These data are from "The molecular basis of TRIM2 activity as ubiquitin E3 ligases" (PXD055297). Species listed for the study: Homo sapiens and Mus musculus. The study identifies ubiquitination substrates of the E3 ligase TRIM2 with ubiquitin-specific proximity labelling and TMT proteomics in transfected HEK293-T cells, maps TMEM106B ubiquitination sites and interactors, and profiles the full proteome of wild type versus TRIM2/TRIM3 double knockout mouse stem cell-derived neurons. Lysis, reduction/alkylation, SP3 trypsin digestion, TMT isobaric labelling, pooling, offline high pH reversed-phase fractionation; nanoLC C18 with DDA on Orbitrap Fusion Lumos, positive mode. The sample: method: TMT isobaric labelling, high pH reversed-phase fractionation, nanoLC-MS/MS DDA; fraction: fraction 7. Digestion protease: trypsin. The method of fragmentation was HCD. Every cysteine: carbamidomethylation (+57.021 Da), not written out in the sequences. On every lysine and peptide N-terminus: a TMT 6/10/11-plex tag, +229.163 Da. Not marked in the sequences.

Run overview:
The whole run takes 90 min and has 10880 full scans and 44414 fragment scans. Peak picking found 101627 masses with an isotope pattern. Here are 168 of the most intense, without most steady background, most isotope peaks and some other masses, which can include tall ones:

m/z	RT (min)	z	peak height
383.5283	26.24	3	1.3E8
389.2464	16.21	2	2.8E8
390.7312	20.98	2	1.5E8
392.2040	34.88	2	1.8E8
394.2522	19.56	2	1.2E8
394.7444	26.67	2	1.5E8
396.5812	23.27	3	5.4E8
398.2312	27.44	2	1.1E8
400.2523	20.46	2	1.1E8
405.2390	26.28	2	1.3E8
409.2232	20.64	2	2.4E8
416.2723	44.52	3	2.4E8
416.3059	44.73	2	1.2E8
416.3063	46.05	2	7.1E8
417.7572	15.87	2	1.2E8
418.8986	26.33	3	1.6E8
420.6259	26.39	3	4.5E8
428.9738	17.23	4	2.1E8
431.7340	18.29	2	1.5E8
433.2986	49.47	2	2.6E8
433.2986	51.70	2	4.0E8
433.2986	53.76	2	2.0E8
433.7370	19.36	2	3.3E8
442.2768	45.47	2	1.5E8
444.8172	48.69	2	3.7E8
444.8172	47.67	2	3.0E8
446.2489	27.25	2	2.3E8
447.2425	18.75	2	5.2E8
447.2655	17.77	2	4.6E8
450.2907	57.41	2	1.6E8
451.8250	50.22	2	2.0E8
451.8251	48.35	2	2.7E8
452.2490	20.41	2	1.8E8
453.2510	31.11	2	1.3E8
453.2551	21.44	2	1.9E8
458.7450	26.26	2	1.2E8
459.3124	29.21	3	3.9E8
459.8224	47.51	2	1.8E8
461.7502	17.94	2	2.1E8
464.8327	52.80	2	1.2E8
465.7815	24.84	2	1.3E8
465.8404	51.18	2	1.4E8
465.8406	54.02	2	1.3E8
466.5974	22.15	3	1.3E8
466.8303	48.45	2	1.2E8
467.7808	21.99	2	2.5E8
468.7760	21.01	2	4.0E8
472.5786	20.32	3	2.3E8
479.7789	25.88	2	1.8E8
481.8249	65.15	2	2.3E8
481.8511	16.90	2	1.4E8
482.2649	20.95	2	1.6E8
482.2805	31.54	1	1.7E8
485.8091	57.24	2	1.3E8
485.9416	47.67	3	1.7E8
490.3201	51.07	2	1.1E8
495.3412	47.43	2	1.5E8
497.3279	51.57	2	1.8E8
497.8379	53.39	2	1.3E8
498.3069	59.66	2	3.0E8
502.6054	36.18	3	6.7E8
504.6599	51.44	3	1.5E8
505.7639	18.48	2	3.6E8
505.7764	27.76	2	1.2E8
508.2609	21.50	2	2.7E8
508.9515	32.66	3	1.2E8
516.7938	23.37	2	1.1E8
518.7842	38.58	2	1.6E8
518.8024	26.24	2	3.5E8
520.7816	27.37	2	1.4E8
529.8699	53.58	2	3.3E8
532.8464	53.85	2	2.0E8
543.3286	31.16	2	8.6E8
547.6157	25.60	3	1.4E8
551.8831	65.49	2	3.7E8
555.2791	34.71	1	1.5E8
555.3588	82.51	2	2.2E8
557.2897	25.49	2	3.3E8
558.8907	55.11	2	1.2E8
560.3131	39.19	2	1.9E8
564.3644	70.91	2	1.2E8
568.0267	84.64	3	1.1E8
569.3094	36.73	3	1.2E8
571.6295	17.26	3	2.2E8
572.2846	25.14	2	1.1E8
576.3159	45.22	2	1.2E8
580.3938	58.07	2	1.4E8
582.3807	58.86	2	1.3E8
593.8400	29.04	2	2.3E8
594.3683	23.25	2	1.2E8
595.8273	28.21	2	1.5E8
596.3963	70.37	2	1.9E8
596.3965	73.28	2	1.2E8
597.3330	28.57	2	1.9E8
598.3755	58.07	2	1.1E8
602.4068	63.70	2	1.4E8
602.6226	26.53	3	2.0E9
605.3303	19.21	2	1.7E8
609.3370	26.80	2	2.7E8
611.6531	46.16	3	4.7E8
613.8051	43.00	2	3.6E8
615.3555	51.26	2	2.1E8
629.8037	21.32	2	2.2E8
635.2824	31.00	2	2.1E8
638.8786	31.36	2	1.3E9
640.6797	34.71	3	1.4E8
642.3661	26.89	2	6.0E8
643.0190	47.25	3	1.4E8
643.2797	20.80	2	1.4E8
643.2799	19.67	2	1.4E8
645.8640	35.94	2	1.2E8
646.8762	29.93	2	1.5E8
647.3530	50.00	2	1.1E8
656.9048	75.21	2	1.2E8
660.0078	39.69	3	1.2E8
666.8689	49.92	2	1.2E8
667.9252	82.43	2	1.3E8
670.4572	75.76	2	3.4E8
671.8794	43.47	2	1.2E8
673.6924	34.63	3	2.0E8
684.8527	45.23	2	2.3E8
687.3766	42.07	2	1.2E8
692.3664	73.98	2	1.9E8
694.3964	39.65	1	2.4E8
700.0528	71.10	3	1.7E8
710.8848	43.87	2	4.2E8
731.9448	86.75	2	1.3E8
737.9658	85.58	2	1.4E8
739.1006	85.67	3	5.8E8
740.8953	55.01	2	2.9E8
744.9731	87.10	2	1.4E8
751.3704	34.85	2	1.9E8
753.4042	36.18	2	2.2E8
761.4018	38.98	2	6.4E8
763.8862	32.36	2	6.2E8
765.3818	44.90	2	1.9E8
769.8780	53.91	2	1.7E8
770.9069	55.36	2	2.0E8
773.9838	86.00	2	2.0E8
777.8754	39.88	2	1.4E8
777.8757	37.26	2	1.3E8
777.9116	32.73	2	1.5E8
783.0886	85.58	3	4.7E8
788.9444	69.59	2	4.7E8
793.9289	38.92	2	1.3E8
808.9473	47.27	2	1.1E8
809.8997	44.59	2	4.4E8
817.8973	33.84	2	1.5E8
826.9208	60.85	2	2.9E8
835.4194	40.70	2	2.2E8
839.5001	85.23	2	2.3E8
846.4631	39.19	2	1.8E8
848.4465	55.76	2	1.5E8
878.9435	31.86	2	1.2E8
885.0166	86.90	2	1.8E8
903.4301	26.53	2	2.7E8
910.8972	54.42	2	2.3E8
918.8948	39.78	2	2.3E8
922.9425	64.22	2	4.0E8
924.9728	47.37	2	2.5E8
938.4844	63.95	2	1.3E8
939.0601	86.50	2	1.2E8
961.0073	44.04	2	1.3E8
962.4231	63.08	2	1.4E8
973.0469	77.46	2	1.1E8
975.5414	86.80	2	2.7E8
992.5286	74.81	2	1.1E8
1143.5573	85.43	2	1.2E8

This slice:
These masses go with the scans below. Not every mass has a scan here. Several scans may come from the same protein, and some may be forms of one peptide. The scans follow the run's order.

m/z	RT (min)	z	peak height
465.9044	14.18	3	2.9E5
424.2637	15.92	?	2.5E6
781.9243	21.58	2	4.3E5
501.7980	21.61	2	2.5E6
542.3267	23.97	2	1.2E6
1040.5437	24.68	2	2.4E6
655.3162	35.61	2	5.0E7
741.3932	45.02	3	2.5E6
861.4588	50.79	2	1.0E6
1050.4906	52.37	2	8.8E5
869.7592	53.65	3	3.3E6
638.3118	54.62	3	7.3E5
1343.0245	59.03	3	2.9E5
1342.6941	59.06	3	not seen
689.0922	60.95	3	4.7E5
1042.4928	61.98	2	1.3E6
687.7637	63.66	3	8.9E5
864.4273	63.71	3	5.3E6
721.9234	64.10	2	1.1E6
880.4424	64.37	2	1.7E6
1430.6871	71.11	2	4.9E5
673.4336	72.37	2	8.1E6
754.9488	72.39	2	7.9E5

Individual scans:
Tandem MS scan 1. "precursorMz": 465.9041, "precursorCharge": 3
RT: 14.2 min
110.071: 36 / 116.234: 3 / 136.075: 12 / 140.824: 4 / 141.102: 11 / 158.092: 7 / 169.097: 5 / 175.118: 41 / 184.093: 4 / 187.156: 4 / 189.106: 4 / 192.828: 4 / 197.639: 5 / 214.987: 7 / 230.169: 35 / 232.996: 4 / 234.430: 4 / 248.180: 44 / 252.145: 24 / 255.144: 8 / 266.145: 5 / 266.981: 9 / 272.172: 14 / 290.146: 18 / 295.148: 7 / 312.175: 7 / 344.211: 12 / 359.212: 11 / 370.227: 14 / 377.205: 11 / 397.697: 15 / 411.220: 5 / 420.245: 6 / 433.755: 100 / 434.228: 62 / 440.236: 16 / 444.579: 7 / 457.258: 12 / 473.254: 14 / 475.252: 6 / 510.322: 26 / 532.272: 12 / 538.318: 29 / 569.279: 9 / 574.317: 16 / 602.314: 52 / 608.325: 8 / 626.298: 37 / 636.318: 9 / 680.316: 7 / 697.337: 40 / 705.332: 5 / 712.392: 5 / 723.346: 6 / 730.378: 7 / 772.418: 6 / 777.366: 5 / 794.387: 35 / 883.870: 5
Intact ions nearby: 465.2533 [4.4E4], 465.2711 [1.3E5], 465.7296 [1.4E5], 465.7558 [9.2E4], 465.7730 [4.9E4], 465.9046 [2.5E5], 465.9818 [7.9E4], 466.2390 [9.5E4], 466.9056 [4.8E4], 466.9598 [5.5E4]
Assigned peaks:
110.071  imm H
141.102  int PA-CO
158.092  y1-NH3
169.097  int PA
175.118  y1
230.169  intact tag
295.148  y2-NH3
312.175  y2
370.227  b2-CH4SO
377.205  b1
397.697  y7++
434.228  b2
440.236  y3
538.318  b4-CH4SO
569.279  y4
574.317  a4
602.314  b4
626.298  y5
680.316  y6-NH3
697.337  y6
777.366  y7-NH3
794.387  y7
Likeliest peptide: M[Oxidation]GPAPAGEQHR
Certainty: 99%
Protein: Nucleolar protein 6 (Nol6, Q8R5K4)

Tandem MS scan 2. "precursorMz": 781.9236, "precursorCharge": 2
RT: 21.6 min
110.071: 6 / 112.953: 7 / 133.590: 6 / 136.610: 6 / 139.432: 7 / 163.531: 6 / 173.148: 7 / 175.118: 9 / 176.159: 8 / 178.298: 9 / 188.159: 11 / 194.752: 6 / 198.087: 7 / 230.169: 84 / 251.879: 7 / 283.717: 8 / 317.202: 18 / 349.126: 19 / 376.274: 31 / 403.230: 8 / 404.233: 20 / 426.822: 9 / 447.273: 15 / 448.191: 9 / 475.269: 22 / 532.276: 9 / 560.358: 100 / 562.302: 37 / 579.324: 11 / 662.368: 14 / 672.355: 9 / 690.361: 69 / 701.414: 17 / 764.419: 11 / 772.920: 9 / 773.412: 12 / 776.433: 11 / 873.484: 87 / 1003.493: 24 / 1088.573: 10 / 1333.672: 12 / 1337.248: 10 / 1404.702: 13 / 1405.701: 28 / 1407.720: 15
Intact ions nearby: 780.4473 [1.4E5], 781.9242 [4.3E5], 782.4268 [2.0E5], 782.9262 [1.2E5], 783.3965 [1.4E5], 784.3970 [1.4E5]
Assigned peaks:
230.169  intact tag
317.202  b1
376.274  y1
404.233  b2
447.273  a3
475.269  b3
560.358  y3
562.302  b4
662.368  a5
672.355  b5-H2O
690.361  b5
772.920  precursor-H2O++
773.412  precursor-NH3++
776.433  y5
873.484  y6
1003.493  b8
1088.573  y8
Likeliest peptide: SSASQPSEPSK
Certainty: 99%
Protein: DDHD domain containing 1 (Ddhd1, F8WIJ5)

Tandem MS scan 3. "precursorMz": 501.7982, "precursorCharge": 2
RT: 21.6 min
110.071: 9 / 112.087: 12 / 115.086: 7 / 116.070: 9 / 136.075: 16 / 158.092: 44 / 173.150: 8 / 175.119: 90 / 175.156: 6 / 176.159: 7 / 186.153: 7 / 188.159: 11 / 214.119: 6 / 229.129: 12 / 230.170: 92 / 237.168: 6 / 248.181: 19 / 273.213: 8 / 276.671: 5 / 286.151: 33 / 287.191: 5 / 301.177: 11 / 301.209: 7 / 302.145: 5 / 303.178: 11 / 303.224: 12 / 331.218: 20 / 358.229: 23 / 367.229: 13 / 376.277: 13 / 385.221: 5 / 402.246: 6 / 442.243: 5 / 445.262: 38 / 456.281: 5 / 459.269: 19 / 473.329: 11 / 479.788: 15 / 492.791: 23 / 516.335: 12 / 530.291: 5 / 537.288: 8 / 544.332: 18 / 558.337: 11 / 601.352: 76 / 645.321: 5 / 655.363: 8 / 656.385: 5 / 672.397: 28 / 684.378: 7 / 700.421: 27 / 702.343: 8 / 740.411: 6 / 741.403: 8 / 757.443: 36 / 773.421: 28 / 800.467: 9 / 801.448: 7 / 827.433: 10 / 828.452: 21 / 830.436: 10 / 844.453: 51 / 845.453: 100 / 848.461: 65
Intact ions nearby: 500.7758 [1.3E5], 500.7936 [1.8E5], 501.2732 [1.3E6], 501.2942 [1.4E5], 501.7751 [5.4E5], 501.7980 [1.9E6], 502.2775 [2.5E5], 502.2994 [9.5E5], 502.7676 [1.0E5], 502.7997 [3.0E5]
Assigned peaks:
112.087  imm R-NH3
158.092  y1-NH3
175.119  y1
214.119  int NV
229.129  y2-NH3
230.170  intact tag
286.151  y3-NH3
303.178  y3
303.224  a1
331.218  b1
385.221  y4-NH3
402.246  y4
442.243  y5-NH3
445.262  b2
459.269  y5
492.791  precursor-H2O++
516.335  a3
544.332  b3
558.337  y6
601.352  b4
700.421  b5
740.411  b6-NH3
757.443  b6
Likeliest peptide: TNVGVGAR
Certainty: 99%
Protein: Armadillo repeat-containing X-linked protein 1 (Armcx1, Q9CX83)

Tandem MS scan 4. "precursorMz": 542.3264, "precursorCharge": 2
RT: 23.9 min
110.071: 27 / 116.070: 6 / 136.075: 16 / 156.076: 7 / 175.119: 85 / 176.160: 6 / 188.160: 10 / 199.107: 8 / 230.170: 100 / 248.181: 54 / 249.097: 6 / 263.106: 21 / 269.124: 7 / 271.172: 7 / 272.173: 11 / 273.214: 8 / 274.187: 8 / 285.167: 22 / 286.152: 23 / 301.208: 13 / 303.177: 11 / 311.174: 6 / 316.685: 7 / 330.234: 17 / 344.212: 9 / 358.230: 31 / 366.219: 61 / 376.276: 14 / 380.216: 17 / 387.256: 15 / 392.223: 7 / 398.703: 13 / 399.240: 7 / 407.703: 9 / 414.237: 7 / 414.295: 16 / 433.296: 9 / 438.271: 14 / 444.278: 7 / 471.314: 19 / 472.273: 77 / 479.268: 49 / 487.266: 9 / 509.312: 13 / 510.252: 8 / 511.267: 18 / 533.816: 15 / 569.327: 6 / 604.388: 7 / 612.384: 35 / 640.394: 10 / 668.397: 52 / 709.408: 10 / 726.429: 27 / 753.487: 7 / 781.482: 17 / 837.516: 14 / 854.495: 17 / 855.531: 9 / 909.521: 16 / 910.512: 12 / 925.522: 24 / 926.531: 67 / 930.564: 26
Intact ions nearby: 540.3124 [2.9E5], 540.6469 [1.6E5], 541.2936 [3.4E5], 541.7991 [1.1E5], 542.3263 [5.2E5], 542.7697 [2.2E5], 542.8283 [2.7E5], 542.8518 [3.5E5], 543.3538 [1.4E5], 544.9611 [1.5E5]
Assigned peaks:
175.119  y1
230.170  intact tag
285.167  y2-H2O
286.152  y2-NH3
303.177  y2
311.174  int NPV
330.234  a1
358.230  b1
399.240  y3-NH3
438.271  int PVIQ
444.278  a2
472.273  b2
533.816  precursor-NH3++
569.327  b3
612.384  y5
668.397  b4
709.408  y6-NH3
726.429  y6
753.487  a5
781.482  b5
Likeliest peptide: QNPVIQR
Certainty: 98%
Protein: DNA-directed RNA polymerase III subunit RPC6 (Polr3f, Q921X6)

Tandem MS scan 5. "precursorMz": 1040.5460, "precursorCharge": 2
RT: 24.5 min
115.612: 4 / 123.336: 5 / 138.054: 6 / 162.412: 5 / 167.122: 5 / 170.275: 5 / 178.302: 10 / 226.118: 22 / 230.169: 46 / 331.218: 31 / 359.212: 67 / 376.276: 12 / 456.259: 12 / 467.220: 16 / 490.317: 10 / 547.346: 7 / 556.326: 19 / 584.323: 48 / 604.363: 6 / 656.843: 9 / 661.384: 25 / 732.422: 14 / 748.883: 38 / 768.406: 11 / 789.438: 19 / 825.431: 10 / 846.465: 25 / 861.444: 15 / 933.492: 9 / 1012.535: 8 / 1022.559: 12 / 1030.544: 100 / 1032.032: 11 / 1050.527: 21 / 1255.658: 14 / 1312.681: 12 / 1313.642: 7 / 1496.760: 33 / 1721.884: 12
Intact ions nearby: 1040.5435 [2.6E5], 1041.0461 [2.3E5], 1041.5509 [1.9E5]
Assigned peaks:
226.118  int PQ
230.169  intact tag
331.218  a1
359.212  b1
376.276  y1
456.259  b2
490.317  y3
547.346  y4
556.326  a3
584.323  b3
604.363  y5
656.843  y14++
661.384  y6
732.422  y7
748.883  y16++
768.406  b5
789.438  y8
825.431  b6
846.465  y9
861.444  y18++
933.492  y10
1012.535  y11-H2O
1030.544  y11
1032.032  precursor-NH3++
1050.527  b8
1255.658  y13
1312.681  y14
1496.760  y16
1721.884  y18
Likeliest peptide: EPQPSGPQPSGGAGGGGGK
Certainty: 99%
Protein: Mitochondrial inner membrane m-AAA protease component AFG3L2 (Afg3l2, Q8JZQ2)

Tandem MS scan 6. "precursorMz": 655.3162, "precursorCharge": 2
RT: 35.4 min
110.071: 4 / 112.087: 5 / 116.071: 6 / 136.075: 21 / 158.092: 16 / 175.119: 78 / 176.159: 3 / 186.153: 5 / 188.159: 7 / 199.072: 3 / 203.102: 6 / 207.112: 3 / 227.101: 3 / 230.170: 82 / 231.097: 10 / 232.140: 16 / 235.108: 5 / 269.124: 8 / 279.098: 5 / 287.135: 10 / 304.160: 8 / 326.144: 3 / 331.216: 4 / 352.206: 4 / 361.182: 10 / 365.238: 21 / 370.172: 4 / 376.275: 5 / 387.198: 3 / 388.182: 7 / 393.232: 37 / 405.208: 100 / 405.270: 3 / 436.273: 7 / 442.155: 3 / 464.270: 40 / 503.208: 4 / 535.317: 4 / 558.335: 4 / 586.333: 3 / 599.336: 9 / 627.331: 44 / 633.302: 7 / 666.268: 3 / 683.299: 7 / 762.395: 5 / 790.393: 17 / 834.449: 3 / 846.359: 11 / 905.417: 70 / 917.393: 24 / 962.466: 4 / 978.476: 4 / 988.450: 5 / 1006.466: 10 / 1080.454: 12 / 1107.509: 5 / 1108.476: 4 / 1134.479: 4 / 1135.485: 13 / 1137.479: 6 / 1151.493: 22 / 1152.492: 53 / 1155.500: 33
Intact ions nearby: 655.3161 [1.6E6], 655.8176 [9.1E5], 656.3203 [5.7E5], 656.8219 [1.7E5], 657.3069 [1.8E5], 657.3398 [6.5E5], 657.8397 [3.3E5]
Assigned peaks:
112.087  imm R-NH3
136.075  imm Y
158.092  y1-NH3
175.119  y1
203.102  int TE-CO
207.112  int AY-CO
230.170  intact tag
231.097  int TE
235.108  int AY
279.098  int YD
287.135  y2-NH3
304.160  y2
365.238  a1
387.198  y3-H2O
388.182  y3-NH3
393.232  b1
405.208  y3
436.273  a2
464.270  b2
503.208  y4-NH3
599.336  a3
627.331  b3
666.268  y5-NH3
683.299  y5
762.395  a4
790.393  b4
846.359  y6
905.417  b5
917.393  y7
978.476  a6
988.450  b6-H2O
1006.466  b6
Likeliest peptide: YAYYDTER
Certainty: 99%
Protein: Eukaryotic translation initiation factor 3 subunit F (Eif3f, Q9DCH4)

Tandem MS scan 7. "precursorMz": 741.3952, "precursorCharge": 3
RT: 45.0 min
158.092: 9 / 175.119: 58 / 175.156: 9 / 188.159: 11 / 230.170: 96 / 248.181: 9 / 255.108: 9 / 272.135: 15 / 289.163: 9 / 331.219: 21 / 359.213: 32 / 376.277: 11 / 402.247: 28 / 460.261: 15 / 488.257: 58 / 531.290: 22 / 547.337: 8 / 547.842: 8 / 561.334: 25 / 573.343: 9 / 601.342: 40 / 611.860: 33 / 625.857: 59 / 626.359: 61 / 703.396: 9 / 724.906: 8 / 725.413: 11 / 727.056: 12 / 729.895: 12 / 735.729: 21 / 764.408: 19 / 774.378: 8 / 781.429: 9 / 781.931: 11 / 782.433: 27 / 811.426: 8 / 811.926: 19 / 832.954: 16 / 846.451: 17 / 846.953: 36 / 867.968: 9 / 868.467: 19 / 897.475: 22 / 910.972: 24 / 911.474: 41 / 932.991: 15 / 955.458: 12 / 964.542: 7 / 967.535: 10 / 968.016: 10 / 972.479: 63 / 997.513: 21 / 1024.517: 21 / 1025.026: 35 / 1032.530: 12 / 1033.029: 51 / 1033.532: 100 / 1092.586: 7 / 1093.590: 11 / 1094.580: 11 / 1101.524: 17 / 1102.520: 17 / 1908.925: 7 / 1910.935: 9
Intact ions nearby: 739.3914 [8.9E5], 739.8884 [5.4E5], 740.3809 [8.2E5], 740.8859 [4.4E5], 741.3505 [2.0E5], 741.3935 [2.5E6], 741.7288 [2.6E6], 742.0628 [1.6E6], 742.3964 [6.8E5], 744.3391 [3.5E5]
Assigned peaks:
158.092  y1-NH3
175.119  y1
230.170  intact tag
272.135  y2-NH3
289.163  y2
331.219  a1
359.213  b1
402.247  y3
460.261  a2
488.257  b2
531.290  y4
561.334  b5++
573.343  a3
601.342  b3
625.857  b6++
626.359  b6++ isotope
724.906  b8++
725.413  b8++ isotope
729.895  y10++
735.729  precursor-NH3+++
764.408  b4
774.378  y6
781.931  b9++
811.426  y11++
846.451  b10++
867.968  y12++
868.467  y12++ isotope
910.972  b11++
911.474  b11++ isotope
955.458  y8-NH3
972.479  y8
1101.524  y9
1102.520  y9 isotope
Likeliest peptide: EELYKEPTNEELNR
Certainty: 99%
Protein: Nucleolar protein 6 (Nol6, Q8R5K4)

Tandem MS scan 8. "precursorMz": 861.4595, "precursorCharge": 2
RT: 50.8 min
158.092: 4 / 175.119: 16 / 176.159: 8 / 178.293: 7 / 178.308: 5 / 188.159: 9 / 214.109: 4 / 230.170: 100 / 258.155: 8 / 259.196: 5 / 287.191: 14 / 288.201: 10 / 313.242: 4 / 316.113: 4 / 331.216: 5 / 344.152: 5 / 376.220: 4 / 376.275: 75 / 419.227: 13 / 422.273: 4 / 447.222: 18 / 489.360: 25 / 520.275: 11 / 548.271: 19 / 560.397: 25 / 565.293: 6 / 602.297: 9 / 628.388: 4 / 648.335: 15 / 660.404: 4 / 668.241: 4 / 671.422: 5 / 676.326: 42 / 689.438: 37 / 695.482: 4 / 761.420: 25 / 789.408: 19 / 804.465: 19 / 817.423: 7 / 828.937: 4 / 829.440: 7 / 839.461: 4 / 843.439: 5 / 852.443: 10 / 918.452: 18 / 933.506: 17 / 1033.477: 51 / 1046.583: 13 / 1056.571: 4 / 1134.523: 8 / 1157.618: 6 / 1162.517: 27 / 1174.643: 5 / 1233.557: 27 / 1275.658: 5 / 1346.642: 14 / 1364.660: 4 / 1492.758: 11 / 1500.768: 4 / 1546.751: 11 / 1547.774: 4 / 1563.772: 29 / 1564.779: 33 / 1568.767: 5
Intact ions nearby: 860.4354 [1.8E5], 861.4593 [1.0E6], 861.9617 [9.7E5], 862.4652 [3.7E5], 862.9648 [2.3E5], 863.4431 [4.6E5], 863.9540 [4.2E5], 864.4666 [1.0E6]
Assigned peaks:
230.170  intact tag
259.196  a1
287.191  b1
316.113  int DEA
376.275  y1
419.227  a2
447.222  b2
489.360  y2
520.275  a3
548.271  b3
560.397  y3
648.335  a4
671.422  y4-H2O
676.326  b4
689.438  y4
761.420  a5
789.408  b5
804.465  y5
852.443  precursor-H2O++
918.452  b6
933.506  y6
1033.477  b7
1046.583  y7
1134.523  a8
1157.618  y8-NH3
1162.517  b8
1174.643  y8
1233.557  b9
1346.642  b10
Likeliest peptide: GCTQLEDEALK
Certainty: 99%
Protein: F-box/LRR-repeat protein 20 (Fbxl20, Q9CZV8) (or a close relative)

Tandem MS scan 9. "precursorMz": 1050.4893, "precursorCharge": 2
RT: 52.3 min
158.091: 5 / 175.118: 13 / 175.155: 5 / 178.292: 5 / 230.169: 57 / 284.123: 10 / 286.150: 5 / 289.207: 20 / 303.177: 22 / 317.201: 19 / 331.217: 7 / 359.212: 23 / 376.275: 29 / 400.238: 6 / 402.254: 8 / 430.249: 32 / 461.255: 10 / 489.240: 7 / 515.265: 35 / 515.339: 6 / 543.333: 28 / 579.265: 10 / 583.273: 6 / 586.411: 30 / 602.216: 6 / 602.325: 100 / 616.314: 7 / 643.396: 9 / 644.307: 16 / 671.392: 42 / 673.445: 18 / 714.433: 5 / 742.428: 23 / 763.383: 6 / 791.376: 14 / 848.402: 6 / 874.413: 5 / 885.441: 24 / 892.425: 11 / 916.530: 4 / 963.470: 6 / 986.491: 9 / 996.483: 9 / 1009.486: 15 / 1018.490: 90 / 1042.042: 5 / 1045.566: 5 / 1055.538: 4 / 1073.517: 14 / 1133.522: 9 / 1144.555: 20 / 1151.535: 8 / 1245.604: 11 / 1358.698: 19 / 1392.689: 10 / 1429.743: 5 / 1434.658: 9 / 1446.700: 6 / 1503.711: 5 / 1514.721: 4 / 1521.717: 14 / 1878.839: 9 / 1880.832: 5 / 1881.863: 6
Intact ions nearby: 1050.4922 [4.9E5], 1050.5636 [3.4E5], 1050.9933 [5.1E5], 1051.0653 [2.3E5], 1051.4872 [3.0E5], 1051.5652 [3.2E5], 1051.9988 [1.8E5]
Assigned peaks:
158.091  y1-NH3
175.118  y1
230.169  intact tag
284.123  int PAD
286.150  y3-NH3
289.207  a1
303.177  y3
317.201  b1
400.238  b2-CH4SO
489.240  y5
515.265  b3-CH4SO
579.265  b3
583.273  int PADLGE
602.325  y6
644.307  b4-CH4SO
791.376  b5-CH4SO
885.441  y9
892.425  b6-CH4SO
986.491  y10
1018.490  precursor-CH4SO++
1073.517  y11
1144.555  y12
1151.535  b9-CH4SO
1245.604  y13
1434.658  b12-CH4SO
1503.711  y15-H2O
1521.717  y15
Likeliest peptide: SM[Oxidation]DEFTASTPADLGEAGR
Certainty: 99%
Protein: Wings apart-like protein homolog (Wapl, Q65Z40)
Probably mixed in: EAIQAPSEENESPLK (2+), giving y1 376.275, b2 430.249, b3 543.333, y3 586.411, b4 671.392, y4 673.445, b5 742.428, y6 916.530, y7 1045.566, y10 1358.698, y11 1429.743, b12 1514.721

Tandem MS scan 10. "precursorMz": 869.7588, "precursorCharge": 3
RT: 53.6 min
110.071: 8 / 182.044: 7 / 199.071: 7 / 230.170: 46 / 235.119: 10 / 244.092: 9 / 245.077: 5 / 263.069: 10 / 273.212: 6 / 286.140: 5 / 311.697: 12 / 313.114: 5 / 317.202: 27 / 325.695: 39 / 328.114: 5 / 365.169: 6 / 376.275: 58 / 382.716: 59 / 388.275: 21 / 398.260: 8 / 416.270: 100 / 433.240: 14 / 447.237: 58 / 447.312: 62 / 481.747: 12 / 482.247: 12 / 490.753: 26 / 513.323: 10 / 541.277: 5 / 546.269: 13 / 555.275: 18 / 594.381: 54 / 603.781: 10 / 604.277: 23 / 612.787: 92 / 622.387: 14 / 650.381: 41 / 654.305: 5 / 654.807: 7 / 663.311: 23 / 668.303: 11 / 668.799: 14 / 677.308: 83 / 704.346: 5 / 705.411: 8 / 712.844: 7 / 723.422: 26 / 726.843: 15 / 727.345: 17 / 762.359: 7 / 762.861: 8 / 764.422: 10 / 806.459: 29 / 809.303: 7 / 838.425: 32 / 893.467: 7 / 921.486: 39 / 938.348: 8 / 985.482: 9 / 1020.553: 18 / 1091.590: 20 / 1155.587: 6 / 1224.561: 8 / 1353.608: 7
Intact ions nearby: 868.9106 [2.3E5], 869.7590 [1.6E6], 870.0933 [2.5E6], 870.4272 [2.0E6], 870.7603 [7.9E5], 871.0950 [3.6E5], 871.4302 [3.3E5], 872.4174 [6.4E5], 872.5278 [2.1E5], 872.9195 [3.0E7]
Assigned peaks:
110.071  imm H
230.170  intact tag
235.119  int PH
244.092  int NE
245.077  int ED
263.069  int DM[Oxidation]
286.140  int AVD
317.202  b1
325.695  b4++
376.275  y1
382.716  b5++
388.275  a2
398.260  b2-H2O
416.270  b2
447.237  b6++
447.312  y2
481.747  b7-H2O++
482.247  b7-H2O++ isotope
490.753  b7++
513.323  b3
546.269  b8-H2O++
555.275  b8++
594.381  y3
603.781  b9-H2O++
604.277  b9-NH3++
612.787  b9++
622.387  a4
650.381  b4
668.303  b10-H2O++
668.799  b10-NH3++
677.308  b10++
705.411  y4-H2O
723.422  y4
726.843  b11++
727.345  b11++ isotope
762.359  b12++
762.861  b12++ isotope
764.422  b5
806.459  y5-CH4SO
893.467  b6
921.486  y6-CH4SO
985.482  y6
1020.553  y7-CH4SO
1091.590  y8-CH4SO
1155.587  y8
1224.561  b9
1353.608  b10
Likeliest peptide: SVPHNESEDEVAVDM[Oxidation]EFAK
Certainty: 99%
Protein: Eukaryotic translation initiation factor 3 subunit F (Eif3f, Q9DCH4)

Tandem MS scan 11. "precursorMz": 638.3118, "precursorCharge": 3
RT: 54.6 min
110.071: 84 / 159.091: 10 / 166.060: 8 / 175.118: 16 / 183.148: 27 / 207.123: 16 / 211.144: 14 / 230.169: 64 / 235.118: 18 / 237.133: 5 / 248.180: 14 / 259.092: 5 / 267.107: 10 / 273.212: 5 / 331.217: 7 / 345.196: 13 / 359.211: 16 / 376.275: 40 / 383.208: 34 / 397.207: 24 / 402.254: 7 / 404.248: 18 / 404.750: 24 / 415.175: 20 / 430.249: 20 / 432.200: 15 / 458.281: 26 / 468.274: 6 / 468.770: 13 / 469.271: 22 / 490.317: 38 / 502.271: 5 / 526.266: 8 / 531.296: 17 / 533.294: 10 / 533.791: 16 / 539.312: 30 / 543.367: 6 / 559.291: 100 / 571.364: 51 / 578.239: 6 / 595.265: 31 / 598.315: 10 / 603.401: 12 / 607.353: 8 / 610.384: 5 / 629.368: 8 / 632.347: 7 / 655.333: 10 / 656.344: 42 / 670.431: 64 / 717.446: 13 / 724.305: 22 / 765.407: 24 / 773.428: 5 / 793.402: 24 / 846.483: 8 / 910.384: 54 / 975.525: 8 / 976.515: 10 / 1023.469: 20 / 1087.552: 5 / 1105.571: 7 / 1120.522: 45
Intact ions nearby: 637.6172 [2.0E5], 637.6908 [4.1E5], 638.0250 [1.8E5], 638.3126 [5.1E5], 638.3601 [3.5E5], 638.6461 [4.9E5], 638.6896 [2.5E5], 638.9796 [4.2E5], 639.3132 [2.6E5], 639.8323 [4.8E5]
Assigned peaks:
110.071  imm H
159.091  imm W
175.118  y1
183.148  int PL-CO
207.123  int PH-CO
211.144  int PL
230.169  intact tag
235.118  int PH
331.217  a1
359.211  b1
397.207  b5++
402.254  a2
415.175  y3-NH3
430.249  b2
432.200  y3
502.271  b7++
526.266  int PLWE
531.296  a3
559.291  b3
578.239  y4-NH3
595.265  y4
656.344  b4
724.305  y5
765.407  a5
793.402  b5
910.384  y6
1023.469  y7
1120.522  y8
Likeliest peptide: EAEPHPLWEYPCR
Certainty: 99%
Protein: Protein arginine N-methyltransferase 7 (Prmt7, Q922X9)

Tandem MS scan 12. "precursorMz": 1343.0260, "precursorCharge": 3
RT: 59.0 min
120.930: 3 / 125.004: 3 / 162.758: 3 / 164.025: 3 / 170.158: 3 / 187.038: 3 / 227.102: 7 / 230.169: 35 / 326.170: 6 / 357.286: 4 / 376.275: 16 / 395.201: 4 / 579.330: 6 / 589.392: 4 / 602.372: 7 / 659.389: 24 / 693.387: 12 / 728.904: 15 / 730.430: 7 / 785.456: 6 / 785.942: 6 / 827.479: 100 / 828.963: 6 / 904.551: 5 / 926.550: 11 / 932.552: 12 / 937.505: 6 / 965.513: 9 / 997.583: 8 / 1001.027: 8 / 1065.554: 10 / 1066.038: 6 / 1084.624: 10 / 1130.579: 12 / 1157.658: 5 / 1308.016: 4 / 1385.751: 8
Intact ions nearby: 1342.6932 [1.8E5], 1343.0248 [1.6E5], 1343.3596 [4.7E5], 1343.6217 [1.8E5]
Assigned peaks:
227.102  int EP
230.169  intact tag
326.170  int PEV
376.275  y1
579.330  b6++
602.372  y3
659.389  y4
693.387  b8++
728.904  b9++
730.430  y5
785.456  b10++
827.479  y6
828.963  b11++
904.551  a4
926.550  y7
932.552  b4
965.513  b14++
997.583  y8
1001.027  b15++
1065.554  b16++
1084.624  y9
1157.658  b6
1385.751  b8
Likeliest peptide: ESEKPQVEALSSEGAEEPSSSPEVSAVPAGPEK picked at isotope +1
Certainty: 99%
Protein: Zinc finger and BTB domain containing 40 (Zbtb40, Q6PCS8)

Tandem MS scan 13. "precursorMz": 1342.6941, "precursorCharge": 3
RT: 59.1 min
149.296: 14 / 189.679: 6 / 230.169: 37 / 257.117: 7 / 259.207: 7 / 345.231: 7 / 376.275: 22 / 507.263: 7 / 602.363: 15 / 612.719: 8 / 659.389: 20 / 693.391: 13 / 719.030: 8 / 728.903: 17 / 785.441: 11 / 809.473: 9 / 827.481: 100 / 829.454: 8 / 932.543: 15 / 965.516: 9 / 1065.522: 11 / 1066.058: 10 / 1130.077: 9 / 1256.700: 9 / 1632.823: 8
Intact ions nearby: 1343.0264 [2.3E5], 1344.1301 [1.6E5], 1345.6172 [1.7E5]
Assigned peaks:
230.169  intact tag
376.275  y1
602.363  y3
659.389  y4
693.391  b8++
728.903  b9++
785.441  b10++
809.473  y6-H2O
827.481  y6
932.543  b4
965.516  b14++
1130.077  b17++
1256.700  b7
Likeliest peptide: ESEKPQVEALSSEGAEEPSSSPEVSAVPAGPEK
Certainty: 90%
Protein: Zinc finger and BTB domain containing 40 (Zbtb40, Q6PCS8)

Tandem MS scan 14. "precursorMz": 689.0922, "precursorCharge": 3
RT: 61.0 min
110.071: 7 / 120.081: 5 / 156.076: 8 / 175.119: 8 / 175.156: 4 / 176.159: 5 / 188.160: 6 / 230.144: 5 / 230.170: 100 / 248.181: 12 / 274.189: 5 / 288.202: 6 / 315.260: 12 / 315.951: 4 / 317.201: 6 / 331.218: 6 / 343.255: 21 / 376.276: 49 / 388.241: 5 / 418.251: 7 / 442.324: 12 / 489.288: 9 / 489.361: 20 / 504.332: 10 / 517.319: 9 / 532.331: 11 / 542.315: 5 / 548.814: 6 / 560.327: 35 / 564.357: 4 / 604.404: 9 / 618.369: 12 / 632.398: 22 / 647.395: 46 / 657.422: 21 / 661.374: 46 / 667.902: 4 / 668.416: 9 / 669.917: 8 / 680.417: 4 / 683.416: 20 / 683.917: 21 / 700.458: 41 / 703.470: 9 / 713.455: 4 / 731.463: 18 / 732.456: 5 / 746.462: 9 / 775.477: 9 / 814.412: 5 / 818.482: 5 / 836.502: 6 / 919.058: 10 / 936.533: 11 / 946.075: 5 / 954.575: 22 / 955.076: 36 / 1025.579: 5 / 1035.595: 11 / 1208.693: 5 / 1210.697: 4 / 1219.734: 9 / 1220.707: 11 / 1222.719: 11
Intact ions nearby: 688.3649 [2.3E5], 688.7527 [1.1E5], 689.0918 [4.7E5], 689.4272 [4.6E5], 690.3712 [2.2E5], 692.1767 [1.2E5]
Assigned peaks:
230.170  intact tag
317.201  b1
376.276  y1
418.251  b2
504.332  y2
517.319  b3
618.369  b4
667.902  y7++
683.416  b8++
683.917  b8++ isotope
700.458  y4
731.463  b5
818.482  b6
836.502  b11-H2O++
Likeliest peptide: STVTLSW[Trp->Kynurenin]KPVQK
Certainty: 90%
Protein: Apoptosis inhibitor 5 (Api5, O35841)

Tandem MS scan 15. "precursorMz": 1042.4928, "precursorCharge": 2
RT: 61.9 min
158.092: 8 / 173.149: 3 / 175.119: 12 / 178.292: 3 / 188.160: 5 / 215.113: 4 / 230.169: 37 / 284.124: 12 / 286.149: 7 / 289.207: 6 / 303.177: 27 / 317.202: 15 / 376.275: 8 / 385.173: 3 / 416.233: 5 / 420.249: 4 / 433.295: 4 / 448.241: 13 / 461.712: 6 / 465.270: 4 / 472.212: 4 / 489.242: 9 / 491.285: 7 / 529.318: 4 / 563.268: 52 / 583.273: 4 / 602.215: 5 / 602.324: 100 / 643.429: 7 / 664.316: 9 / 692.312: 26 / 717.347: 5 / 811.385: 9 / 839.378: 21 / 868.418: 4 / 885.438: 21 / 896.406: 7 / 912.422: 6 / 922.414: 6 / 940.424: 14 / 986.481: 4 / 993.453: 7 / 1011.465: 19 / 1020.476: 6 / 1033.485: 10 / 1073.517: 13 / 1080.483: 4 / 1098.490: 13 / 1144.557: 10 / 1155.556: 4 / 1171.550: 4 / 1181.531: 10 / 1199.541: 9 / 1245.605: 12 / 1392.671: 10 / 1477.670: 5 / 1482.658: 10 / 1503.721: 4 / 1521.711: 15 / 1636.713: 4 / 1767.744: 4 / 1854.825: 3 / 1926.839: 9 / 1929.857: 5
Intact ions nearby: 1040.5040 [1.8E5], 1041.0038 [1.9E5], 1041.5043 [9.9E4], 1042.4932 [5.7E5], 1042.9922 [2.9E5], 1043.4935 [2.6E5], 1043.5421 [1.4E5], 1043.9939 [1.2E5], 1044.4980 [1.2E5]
Against scan 9, this peptide measures about 15.99 Da lighter. Recurring here: that scan's y5, y6, y9, y10, y11, y12, y13 and y15. Shifted by that mass: scan 9's b3 to 563.268.
Assigned peaks:
158.092  y1-NH3
175.119  y1
215.113  y2-NH3
230.169  intact tag
284.124  int PAD
286.149  y3-NH3
289.207  a1
303.177  y3
317.202  b1
385.173  int TPAD
420.249  a2
448.241  b2
472.212  y5-NH3
489.242  y5
563.268  b3
583.273  int PADLGE
602.324  y6
664.316  a4
692.312  b4
717.347  y7
811.385  a5
839.378  b5
868.418  y9-NH3
885.438  y9
922.414  b6-H2O
940.424  b6
986.481  y10
993.453  b7-H2O
1011.465  b7
1033.485  precursor-H2O++
1073.517  y11
1080.483  b8-H2O
1098.490  b8
1144.557  y12
1171.550  a9
1181.531  b9-H2O
1199.541  b9
1245.605  y13
1392.671  y14
1482.658  b12
1521.711  y15
Likeliest peptide: SMDEFTASTPADLGEAGR
Certainty: 99%
Protein: Wings apart-like protein homolog (Wapl, Q65Z40)

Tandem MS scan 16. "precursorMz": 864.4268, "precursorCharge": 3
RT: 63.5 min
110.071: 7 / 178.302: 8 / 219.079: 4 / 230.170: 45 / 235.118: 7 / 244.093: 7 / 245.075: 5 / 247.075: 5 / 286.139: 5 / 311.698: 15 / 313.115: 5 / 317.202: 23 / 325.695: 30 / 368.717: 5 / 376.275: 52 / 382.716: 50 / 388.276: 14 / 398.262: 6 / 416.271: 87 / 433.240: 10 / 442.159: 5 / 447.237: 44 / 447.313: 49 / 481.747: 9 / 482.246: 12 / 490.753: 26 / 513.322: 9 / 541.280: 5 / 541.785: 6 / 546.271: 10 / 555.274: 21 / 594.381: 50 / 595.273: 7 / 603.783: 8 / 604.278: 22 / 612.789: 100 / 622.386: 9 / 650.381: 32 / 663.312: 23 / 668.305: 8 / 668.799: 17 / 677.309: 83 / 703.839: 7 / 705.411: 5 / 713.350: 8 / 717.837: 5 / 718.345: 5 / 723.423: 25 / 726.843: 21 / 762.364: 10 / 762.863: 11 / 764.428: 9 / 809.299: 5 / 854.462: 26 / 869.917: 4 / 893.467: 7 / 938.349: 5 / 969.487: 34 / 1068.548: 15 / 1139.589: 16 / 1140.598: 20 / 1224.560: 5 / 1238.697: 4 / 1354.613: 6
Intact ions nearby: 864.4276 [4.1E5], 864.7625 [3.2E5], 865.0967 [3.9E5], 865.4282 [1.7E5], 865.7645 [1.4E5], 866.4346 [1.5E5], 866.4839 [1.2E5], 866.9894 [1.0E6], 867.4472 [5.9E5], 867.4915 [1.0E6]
Against scan 10, this peptide measures about 16.00 Da lighter. Shared peaks include that scan's b9++, b10++, b11++, b12++, y1, y2, y3 and y4. Shifted by that mass: that scan's y6 to 969.487, y8 to 1139.589.
Assigned peaks:
110.071  imm H
219.079  int DM-CO
230.170  intact tag
235.118  int PH
244.093  int NE
245.075  int ED
247.075  int DM
286.139  int AVD
317.202  b1
325.695  b4++
376.275  y1
382.716  b5++
388.276  a2
398.262  b2-H2O
416.271  b2
447.237  b6++
447.313  y2
481.747  b7-H2O++
490.753  b7++
513.322  b3
546.271  b8-H2O++
555.274  b8++
594.381  y3
603.783  b9-H2O++
604.278  b9-NH3++
612.789  b9++
622.386  a4
650.381  b4
668.305  b10-H2O++
668.799  b10-NH3++
677.309  b10++
705.411  y4-H2O
717.837  b11-H2O++
718.345  b11-H2O++ isotope
723.423  y4
726.843  b11++
762.364  b12++
762.863  b12++ isotope
764.428  b5
854.462  y5
893.467  b6
969.487  y6
1139.589  y8
1140.598  y8 isotope
1224.560  b9
Likeliest peptide: SVPHNESEDEVAVDMEFAK
Certainty: 99%
Protein: Eukaryotic translation initiation factor 3 subunit F (Eif3f, Q9DCH4)

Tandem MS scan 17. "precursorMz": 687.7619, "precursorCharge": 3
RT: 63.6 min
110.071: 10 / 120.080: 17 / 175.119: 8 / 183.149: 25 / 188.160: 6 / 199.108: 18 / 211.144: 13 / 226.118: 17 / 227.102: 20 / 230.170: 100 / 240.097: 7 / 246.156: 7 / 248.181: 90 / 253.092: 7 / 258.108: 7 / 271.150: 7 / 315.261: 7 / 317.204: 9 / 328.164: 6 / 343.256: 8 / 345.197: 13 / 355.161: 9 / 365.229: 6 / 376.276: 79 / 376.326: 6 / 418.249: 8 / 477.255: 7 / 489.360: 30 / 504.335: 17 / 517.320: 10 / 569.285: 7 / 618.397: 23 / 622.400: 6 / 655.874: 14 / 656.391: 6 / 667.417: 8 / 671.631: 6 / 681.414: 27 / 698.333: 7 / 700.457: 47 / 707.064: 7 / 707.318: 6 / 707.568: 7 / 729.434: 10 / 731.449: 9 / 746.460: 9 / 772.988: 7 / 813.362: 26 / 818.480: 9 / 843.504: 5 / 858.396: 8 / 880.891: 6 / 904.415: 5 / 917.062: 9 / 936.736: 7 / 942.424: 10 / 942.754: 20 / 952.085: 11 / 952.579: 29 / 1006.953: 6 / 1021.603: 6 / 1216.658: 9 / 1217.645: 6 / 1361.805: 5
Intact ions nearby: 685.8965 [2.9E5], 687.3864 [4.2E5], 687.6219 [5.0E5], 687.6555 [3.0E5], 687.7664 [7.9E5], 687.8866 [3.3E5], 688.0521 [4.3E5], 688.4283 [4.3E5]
Against scan 14, this peptide measures about 3.99 Da lighter. Recurring here: scan 14's b1, b2, b3, b5, b6, y1, y2 and y4. Moved by the same mass, divided by the ion's charge: scan 14's b8++ to 681.414.
Assigned peaks:
230.170  intact tag
317.204  b1
376.276  y1
418.249  b2
504.335  y2
517.320  b3
622.400  y6++
681.414  b8++
700.457  y4
731.449  b5
772.988  y9++
818.480  b6
843.504  b11++
Likeliest peptide: STVTLSWKPVQK
Certainty: 99%
Protein: Apoptosis inhibitor 5 (Api5, O35841)

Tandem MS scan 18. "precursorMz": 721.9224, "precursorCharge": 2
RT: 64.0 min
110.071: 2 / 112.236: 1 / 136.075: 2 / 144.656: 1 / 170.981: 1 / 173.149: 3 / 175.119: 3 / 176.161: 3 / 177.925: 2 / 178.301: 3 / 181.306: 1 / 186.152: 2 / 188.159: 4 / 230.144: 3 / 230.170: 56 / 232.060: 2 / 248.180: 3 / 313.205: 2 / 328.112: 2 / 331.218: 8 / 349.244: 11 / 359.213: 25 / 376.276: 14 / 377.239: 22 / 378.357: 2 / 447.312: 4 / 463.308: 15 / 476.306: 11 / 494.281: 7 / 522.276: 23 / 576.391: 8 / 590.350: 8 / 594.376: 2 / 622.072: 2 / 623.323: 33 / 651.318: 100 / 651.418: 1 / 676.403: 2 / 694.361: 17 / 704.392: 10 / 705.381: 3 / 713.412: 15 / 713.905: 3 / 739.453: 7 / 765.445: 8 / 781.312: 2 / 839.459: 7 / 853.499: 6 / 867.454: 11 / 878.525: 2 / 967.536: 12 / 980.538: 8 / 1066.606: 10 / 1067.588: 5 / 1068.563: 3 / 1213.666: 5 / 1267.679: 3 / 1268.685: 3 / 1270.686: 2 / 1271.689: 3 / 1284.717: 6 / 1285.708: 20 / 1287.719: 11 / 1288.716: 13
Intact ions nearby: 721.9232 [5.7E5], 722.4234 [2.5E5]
Assigned peaks:
136.075  imm Y
230.170  intact tag
349.244  a1
376.276  y1
377.239  b1
463.308  y2
476.306  b2
576.391  y3
590.350  b3
704.392  b4
713.412  precursor-NH3++
739.453  y4
839.459  a5
853.499  y5
867.454  b5
967.536  y6
980.538  b6
1066.606  y7
Likeliest peptide: FVNNYLSK
Certainty: 99%
Protein: Mitochondrial inner membrane m-AAA protease component AFG3L2 (Afg3l2, Q8JZQ2)

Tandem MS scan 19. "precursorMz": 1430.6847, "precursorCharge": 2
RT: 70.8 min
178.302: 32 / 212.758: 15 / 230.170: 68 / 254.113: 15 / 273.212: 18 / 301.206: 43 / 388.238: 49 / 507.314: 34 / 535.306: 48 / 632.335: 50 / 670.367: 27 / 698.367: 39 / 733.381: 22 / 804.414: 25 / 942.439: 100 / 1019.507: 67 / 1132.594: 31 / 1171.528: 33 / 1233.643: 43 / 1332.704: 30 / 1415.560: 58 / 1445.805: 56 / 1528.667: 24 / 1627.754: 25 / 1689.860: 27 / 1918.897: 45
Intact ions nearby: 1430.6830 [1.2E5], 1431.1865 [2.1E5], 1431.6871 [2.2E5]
Assigned peaks:
230.170  intact tag
273.212  a1
301.206  b1
388.238  b2
507.314  a3
535.306  b3
632.335  y6
698.367  b4
733.381  y7
804.414  y8
942.439  b6
1019.507  y10
1132.594  y11
1233.643  y12
1332.704  y13
1415.560  b11
1445.805  y14
1528.667  b12
1689.860  y16
Likeliest peptide: ASFYEDGGDEDIVTISQATPSSVSR
Certainty: 99%
Protein: NSFL1 cofactor p47 (Nsfl1c, Q9CZ44)

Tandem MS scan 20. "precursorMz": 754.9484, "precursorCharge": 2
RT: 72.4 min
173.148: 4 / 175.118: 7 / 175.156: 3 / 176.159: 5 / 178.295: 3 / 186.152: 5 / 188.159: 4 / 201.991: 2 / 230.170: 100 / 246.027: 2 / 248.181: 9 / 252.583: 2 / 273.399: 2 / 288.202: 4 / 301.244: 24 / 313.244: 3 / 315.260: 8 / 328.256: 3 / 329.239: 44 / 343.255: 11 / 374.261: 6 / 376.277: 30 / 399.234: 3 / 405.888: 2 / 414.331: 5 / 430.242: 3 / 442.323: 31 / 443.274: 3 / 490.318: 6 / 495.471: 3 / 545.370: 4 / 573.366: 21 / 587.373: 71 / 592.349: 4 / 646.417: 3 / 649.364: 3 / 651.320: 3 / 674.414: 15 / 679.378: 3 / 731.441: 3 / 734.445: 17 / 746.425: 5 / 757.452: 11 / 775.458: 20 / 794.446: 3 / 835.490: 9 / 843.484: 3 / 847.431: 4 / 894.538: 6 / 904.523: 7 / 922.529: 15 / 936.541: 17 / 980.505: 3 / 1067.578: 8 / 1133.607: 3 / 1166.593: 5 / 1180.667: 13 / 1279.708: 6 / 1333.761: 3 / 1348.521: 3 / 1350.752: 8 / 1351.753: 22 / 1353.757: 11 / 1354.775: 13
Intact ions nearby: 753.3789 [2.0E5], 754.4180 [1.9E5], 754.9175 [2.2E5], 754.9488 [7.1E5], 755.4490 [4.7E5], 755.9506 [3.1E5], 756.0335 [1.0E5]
Assigned peaks:
230.170  intact tag
301.244  a1
329.239  b1
376.277  y1
414.331  a2
442.323  b2
490.318  y2
545.370  a3
573.366  b3
587.373  y3
646.417  a4
674.414  b4
734.445  y4
757.452  b5-H2O
775.458  b5
835.490  y5
894.538  a6
904.523  b6-H2O
922.529  b6
936.541  y6
1067.578  y7
1180.667  y8
Likeliest peptide: VLMTTFPNK
Certainty: 99%
Protein: NSFL1 cofactor p47 (Nsfl1c, Q9CZ44)

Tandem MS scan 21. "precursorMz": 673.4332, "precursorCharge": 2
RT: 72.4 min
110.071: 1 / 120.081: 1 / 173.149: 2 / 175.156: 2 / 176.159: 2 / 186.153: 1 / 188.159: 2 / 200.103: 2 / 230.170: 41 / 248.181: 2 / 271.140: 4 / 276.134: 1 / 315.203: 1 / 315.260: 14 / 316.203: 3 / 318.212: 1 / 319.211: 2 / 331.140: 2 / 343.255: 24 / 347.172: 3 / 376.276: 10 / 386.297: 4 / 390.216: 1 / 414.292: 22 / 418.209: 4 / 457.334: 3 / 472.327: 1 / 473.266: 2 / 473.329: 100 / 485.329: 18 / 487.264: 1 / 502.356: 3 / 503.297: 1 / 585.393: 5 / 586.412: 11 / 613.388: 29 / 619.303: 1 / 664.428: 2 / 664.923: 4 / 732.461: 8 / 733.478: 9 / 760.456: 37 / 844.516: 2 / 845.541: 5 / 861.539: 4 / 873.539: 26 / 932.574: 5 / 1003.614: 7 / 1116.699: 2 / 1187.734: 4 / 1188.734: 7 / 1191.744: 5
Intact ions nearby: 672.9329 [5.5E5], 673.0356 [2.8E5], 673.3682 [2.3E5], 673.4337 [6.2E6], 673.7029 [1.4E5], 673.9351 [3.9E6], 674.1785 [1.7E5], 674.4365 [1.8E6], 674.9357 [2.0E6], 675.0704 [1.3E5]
Assigned peaks:
120.081  imm F
200.103  int AQ
230.170  intact tag
271.140  int AAQ
276.134  int QF
315.260  a1
343.255  b1
347.172  int AQF
376.276  y1
386.297  a2
414.292  b2
418.209  int AAQF
457.334  a3
473.329  y2
485.329  b3
585.393  a4
586.412  y3
613.388  b4
664.428  precursor-H2O++
664.923  precursor-NH3++
732.461  a5
733.478  y4
760.456  b5
844.516  y5-NH3
845.541  a6
861.539  y5
873.539  b6
932.574  y6
1003.614  y7
Likeliest peptide: LAAQFIPK
Certainty: 99%
Protein: Apoptosis inhibitor 5 (Api5, O35841)

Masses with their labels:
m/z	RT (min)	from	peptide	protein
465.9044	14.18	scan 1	M[Oxidation]GPAPAGEQHR	Nol6
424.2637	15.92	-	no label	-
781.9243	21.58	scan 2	SSASQPSEPSK	Ddhd1
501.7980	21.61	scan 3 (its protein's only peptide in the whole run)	TNVGVGAR	Armcx1 (rests on one peptide)
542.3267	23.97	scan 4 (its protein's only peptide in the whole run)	QNPVIQR	Polr3f (rests on one peptide)
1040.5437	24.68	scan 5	EPQPSGPQPSGGAGGGGGK	Afg3l2
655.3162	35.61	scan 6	YAYYDTER	Eif3f
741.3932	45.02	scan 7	EELYKEPTNEELNR	Nol6
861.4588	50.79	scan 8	GCTQLEDEALK	Fbxl20 (or a close relative)
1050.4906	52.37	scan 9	SM[Oxidation]DEFTASTPADLGEAGR	Wapl
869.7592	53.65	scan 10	SVPHNESEDEVAVDM[Oxidation]EFAK	Eif3f
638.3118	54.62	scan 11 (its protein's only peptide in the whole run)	EAEPHPLWEYPCR	Prmt7 (rests on one peptide)
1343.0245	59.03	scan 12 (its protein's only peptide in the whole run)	ESEKPQVEALSSEGAEEPSSSPEVSAVPAGPEK picked at isotope +1	Zbtb40 (rests on one peptide)
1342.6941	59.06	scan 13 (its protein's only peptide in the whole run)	ESEKPQVEALSSEGAEEPSSSPEVSAVPAGPEK	Zbtb40 (rests on one peptide)
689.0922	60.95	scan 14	STVTLSW[Trp->Kynurenin]KPVQK	Api5
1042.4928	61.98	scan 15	SMDEFTASTPADLGEAGR	Wapl
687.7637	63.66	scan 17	STVTLSWKPVQK	Api5
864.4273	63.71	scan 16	SVPHNESEDEVAVDMEFAK	Eif3f
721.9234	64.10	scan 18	FVNNYLSK	Afg3l2
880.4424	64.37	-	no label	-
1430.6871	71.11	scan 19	ASFYEDGGDEDIVTISQATPSSVSR	Nsfl1c
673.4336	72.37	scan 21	LAAQFIPK	Api5
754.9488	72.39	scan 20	VLMTTFPNK	Nsfl1c

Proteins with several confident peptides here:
- Scans 1 and 7: 2 peptides of Nucleolar protein 6 (Nol6, Q8R5K4). These scans cover residues 12-22 and 67-80 of its 1152 residues.
- Scans 5 and 18: 2 peptides of Mitochondrial inner membrane m-AAA protease component AFG3L2 (Afg3l2, Q8JZQ2). These scans cover residues 98-116 and 174-181 of its 802 residues.
- Scans 6, 10 and 16: 2 peptides of Eukaryotic translation initiation factor 3 subunit F (Eif3f, Q9DCH4). These scans cover residues 140-158 and 243-250 of its 361 residues.
- Scans 14, 17 and 21: 2 peptides of Apoptosis inhibitor 5 (Api5, O35841). These scans cover residues 44-51 and 437-448 of its 504 residues.
- Scans 19 and 20: 2 peptides of NSFL1 cofactor p47 (Nsfl1c, Q9CZ44). These scans cover residues 39-63 and 338-346 of its 370 residues.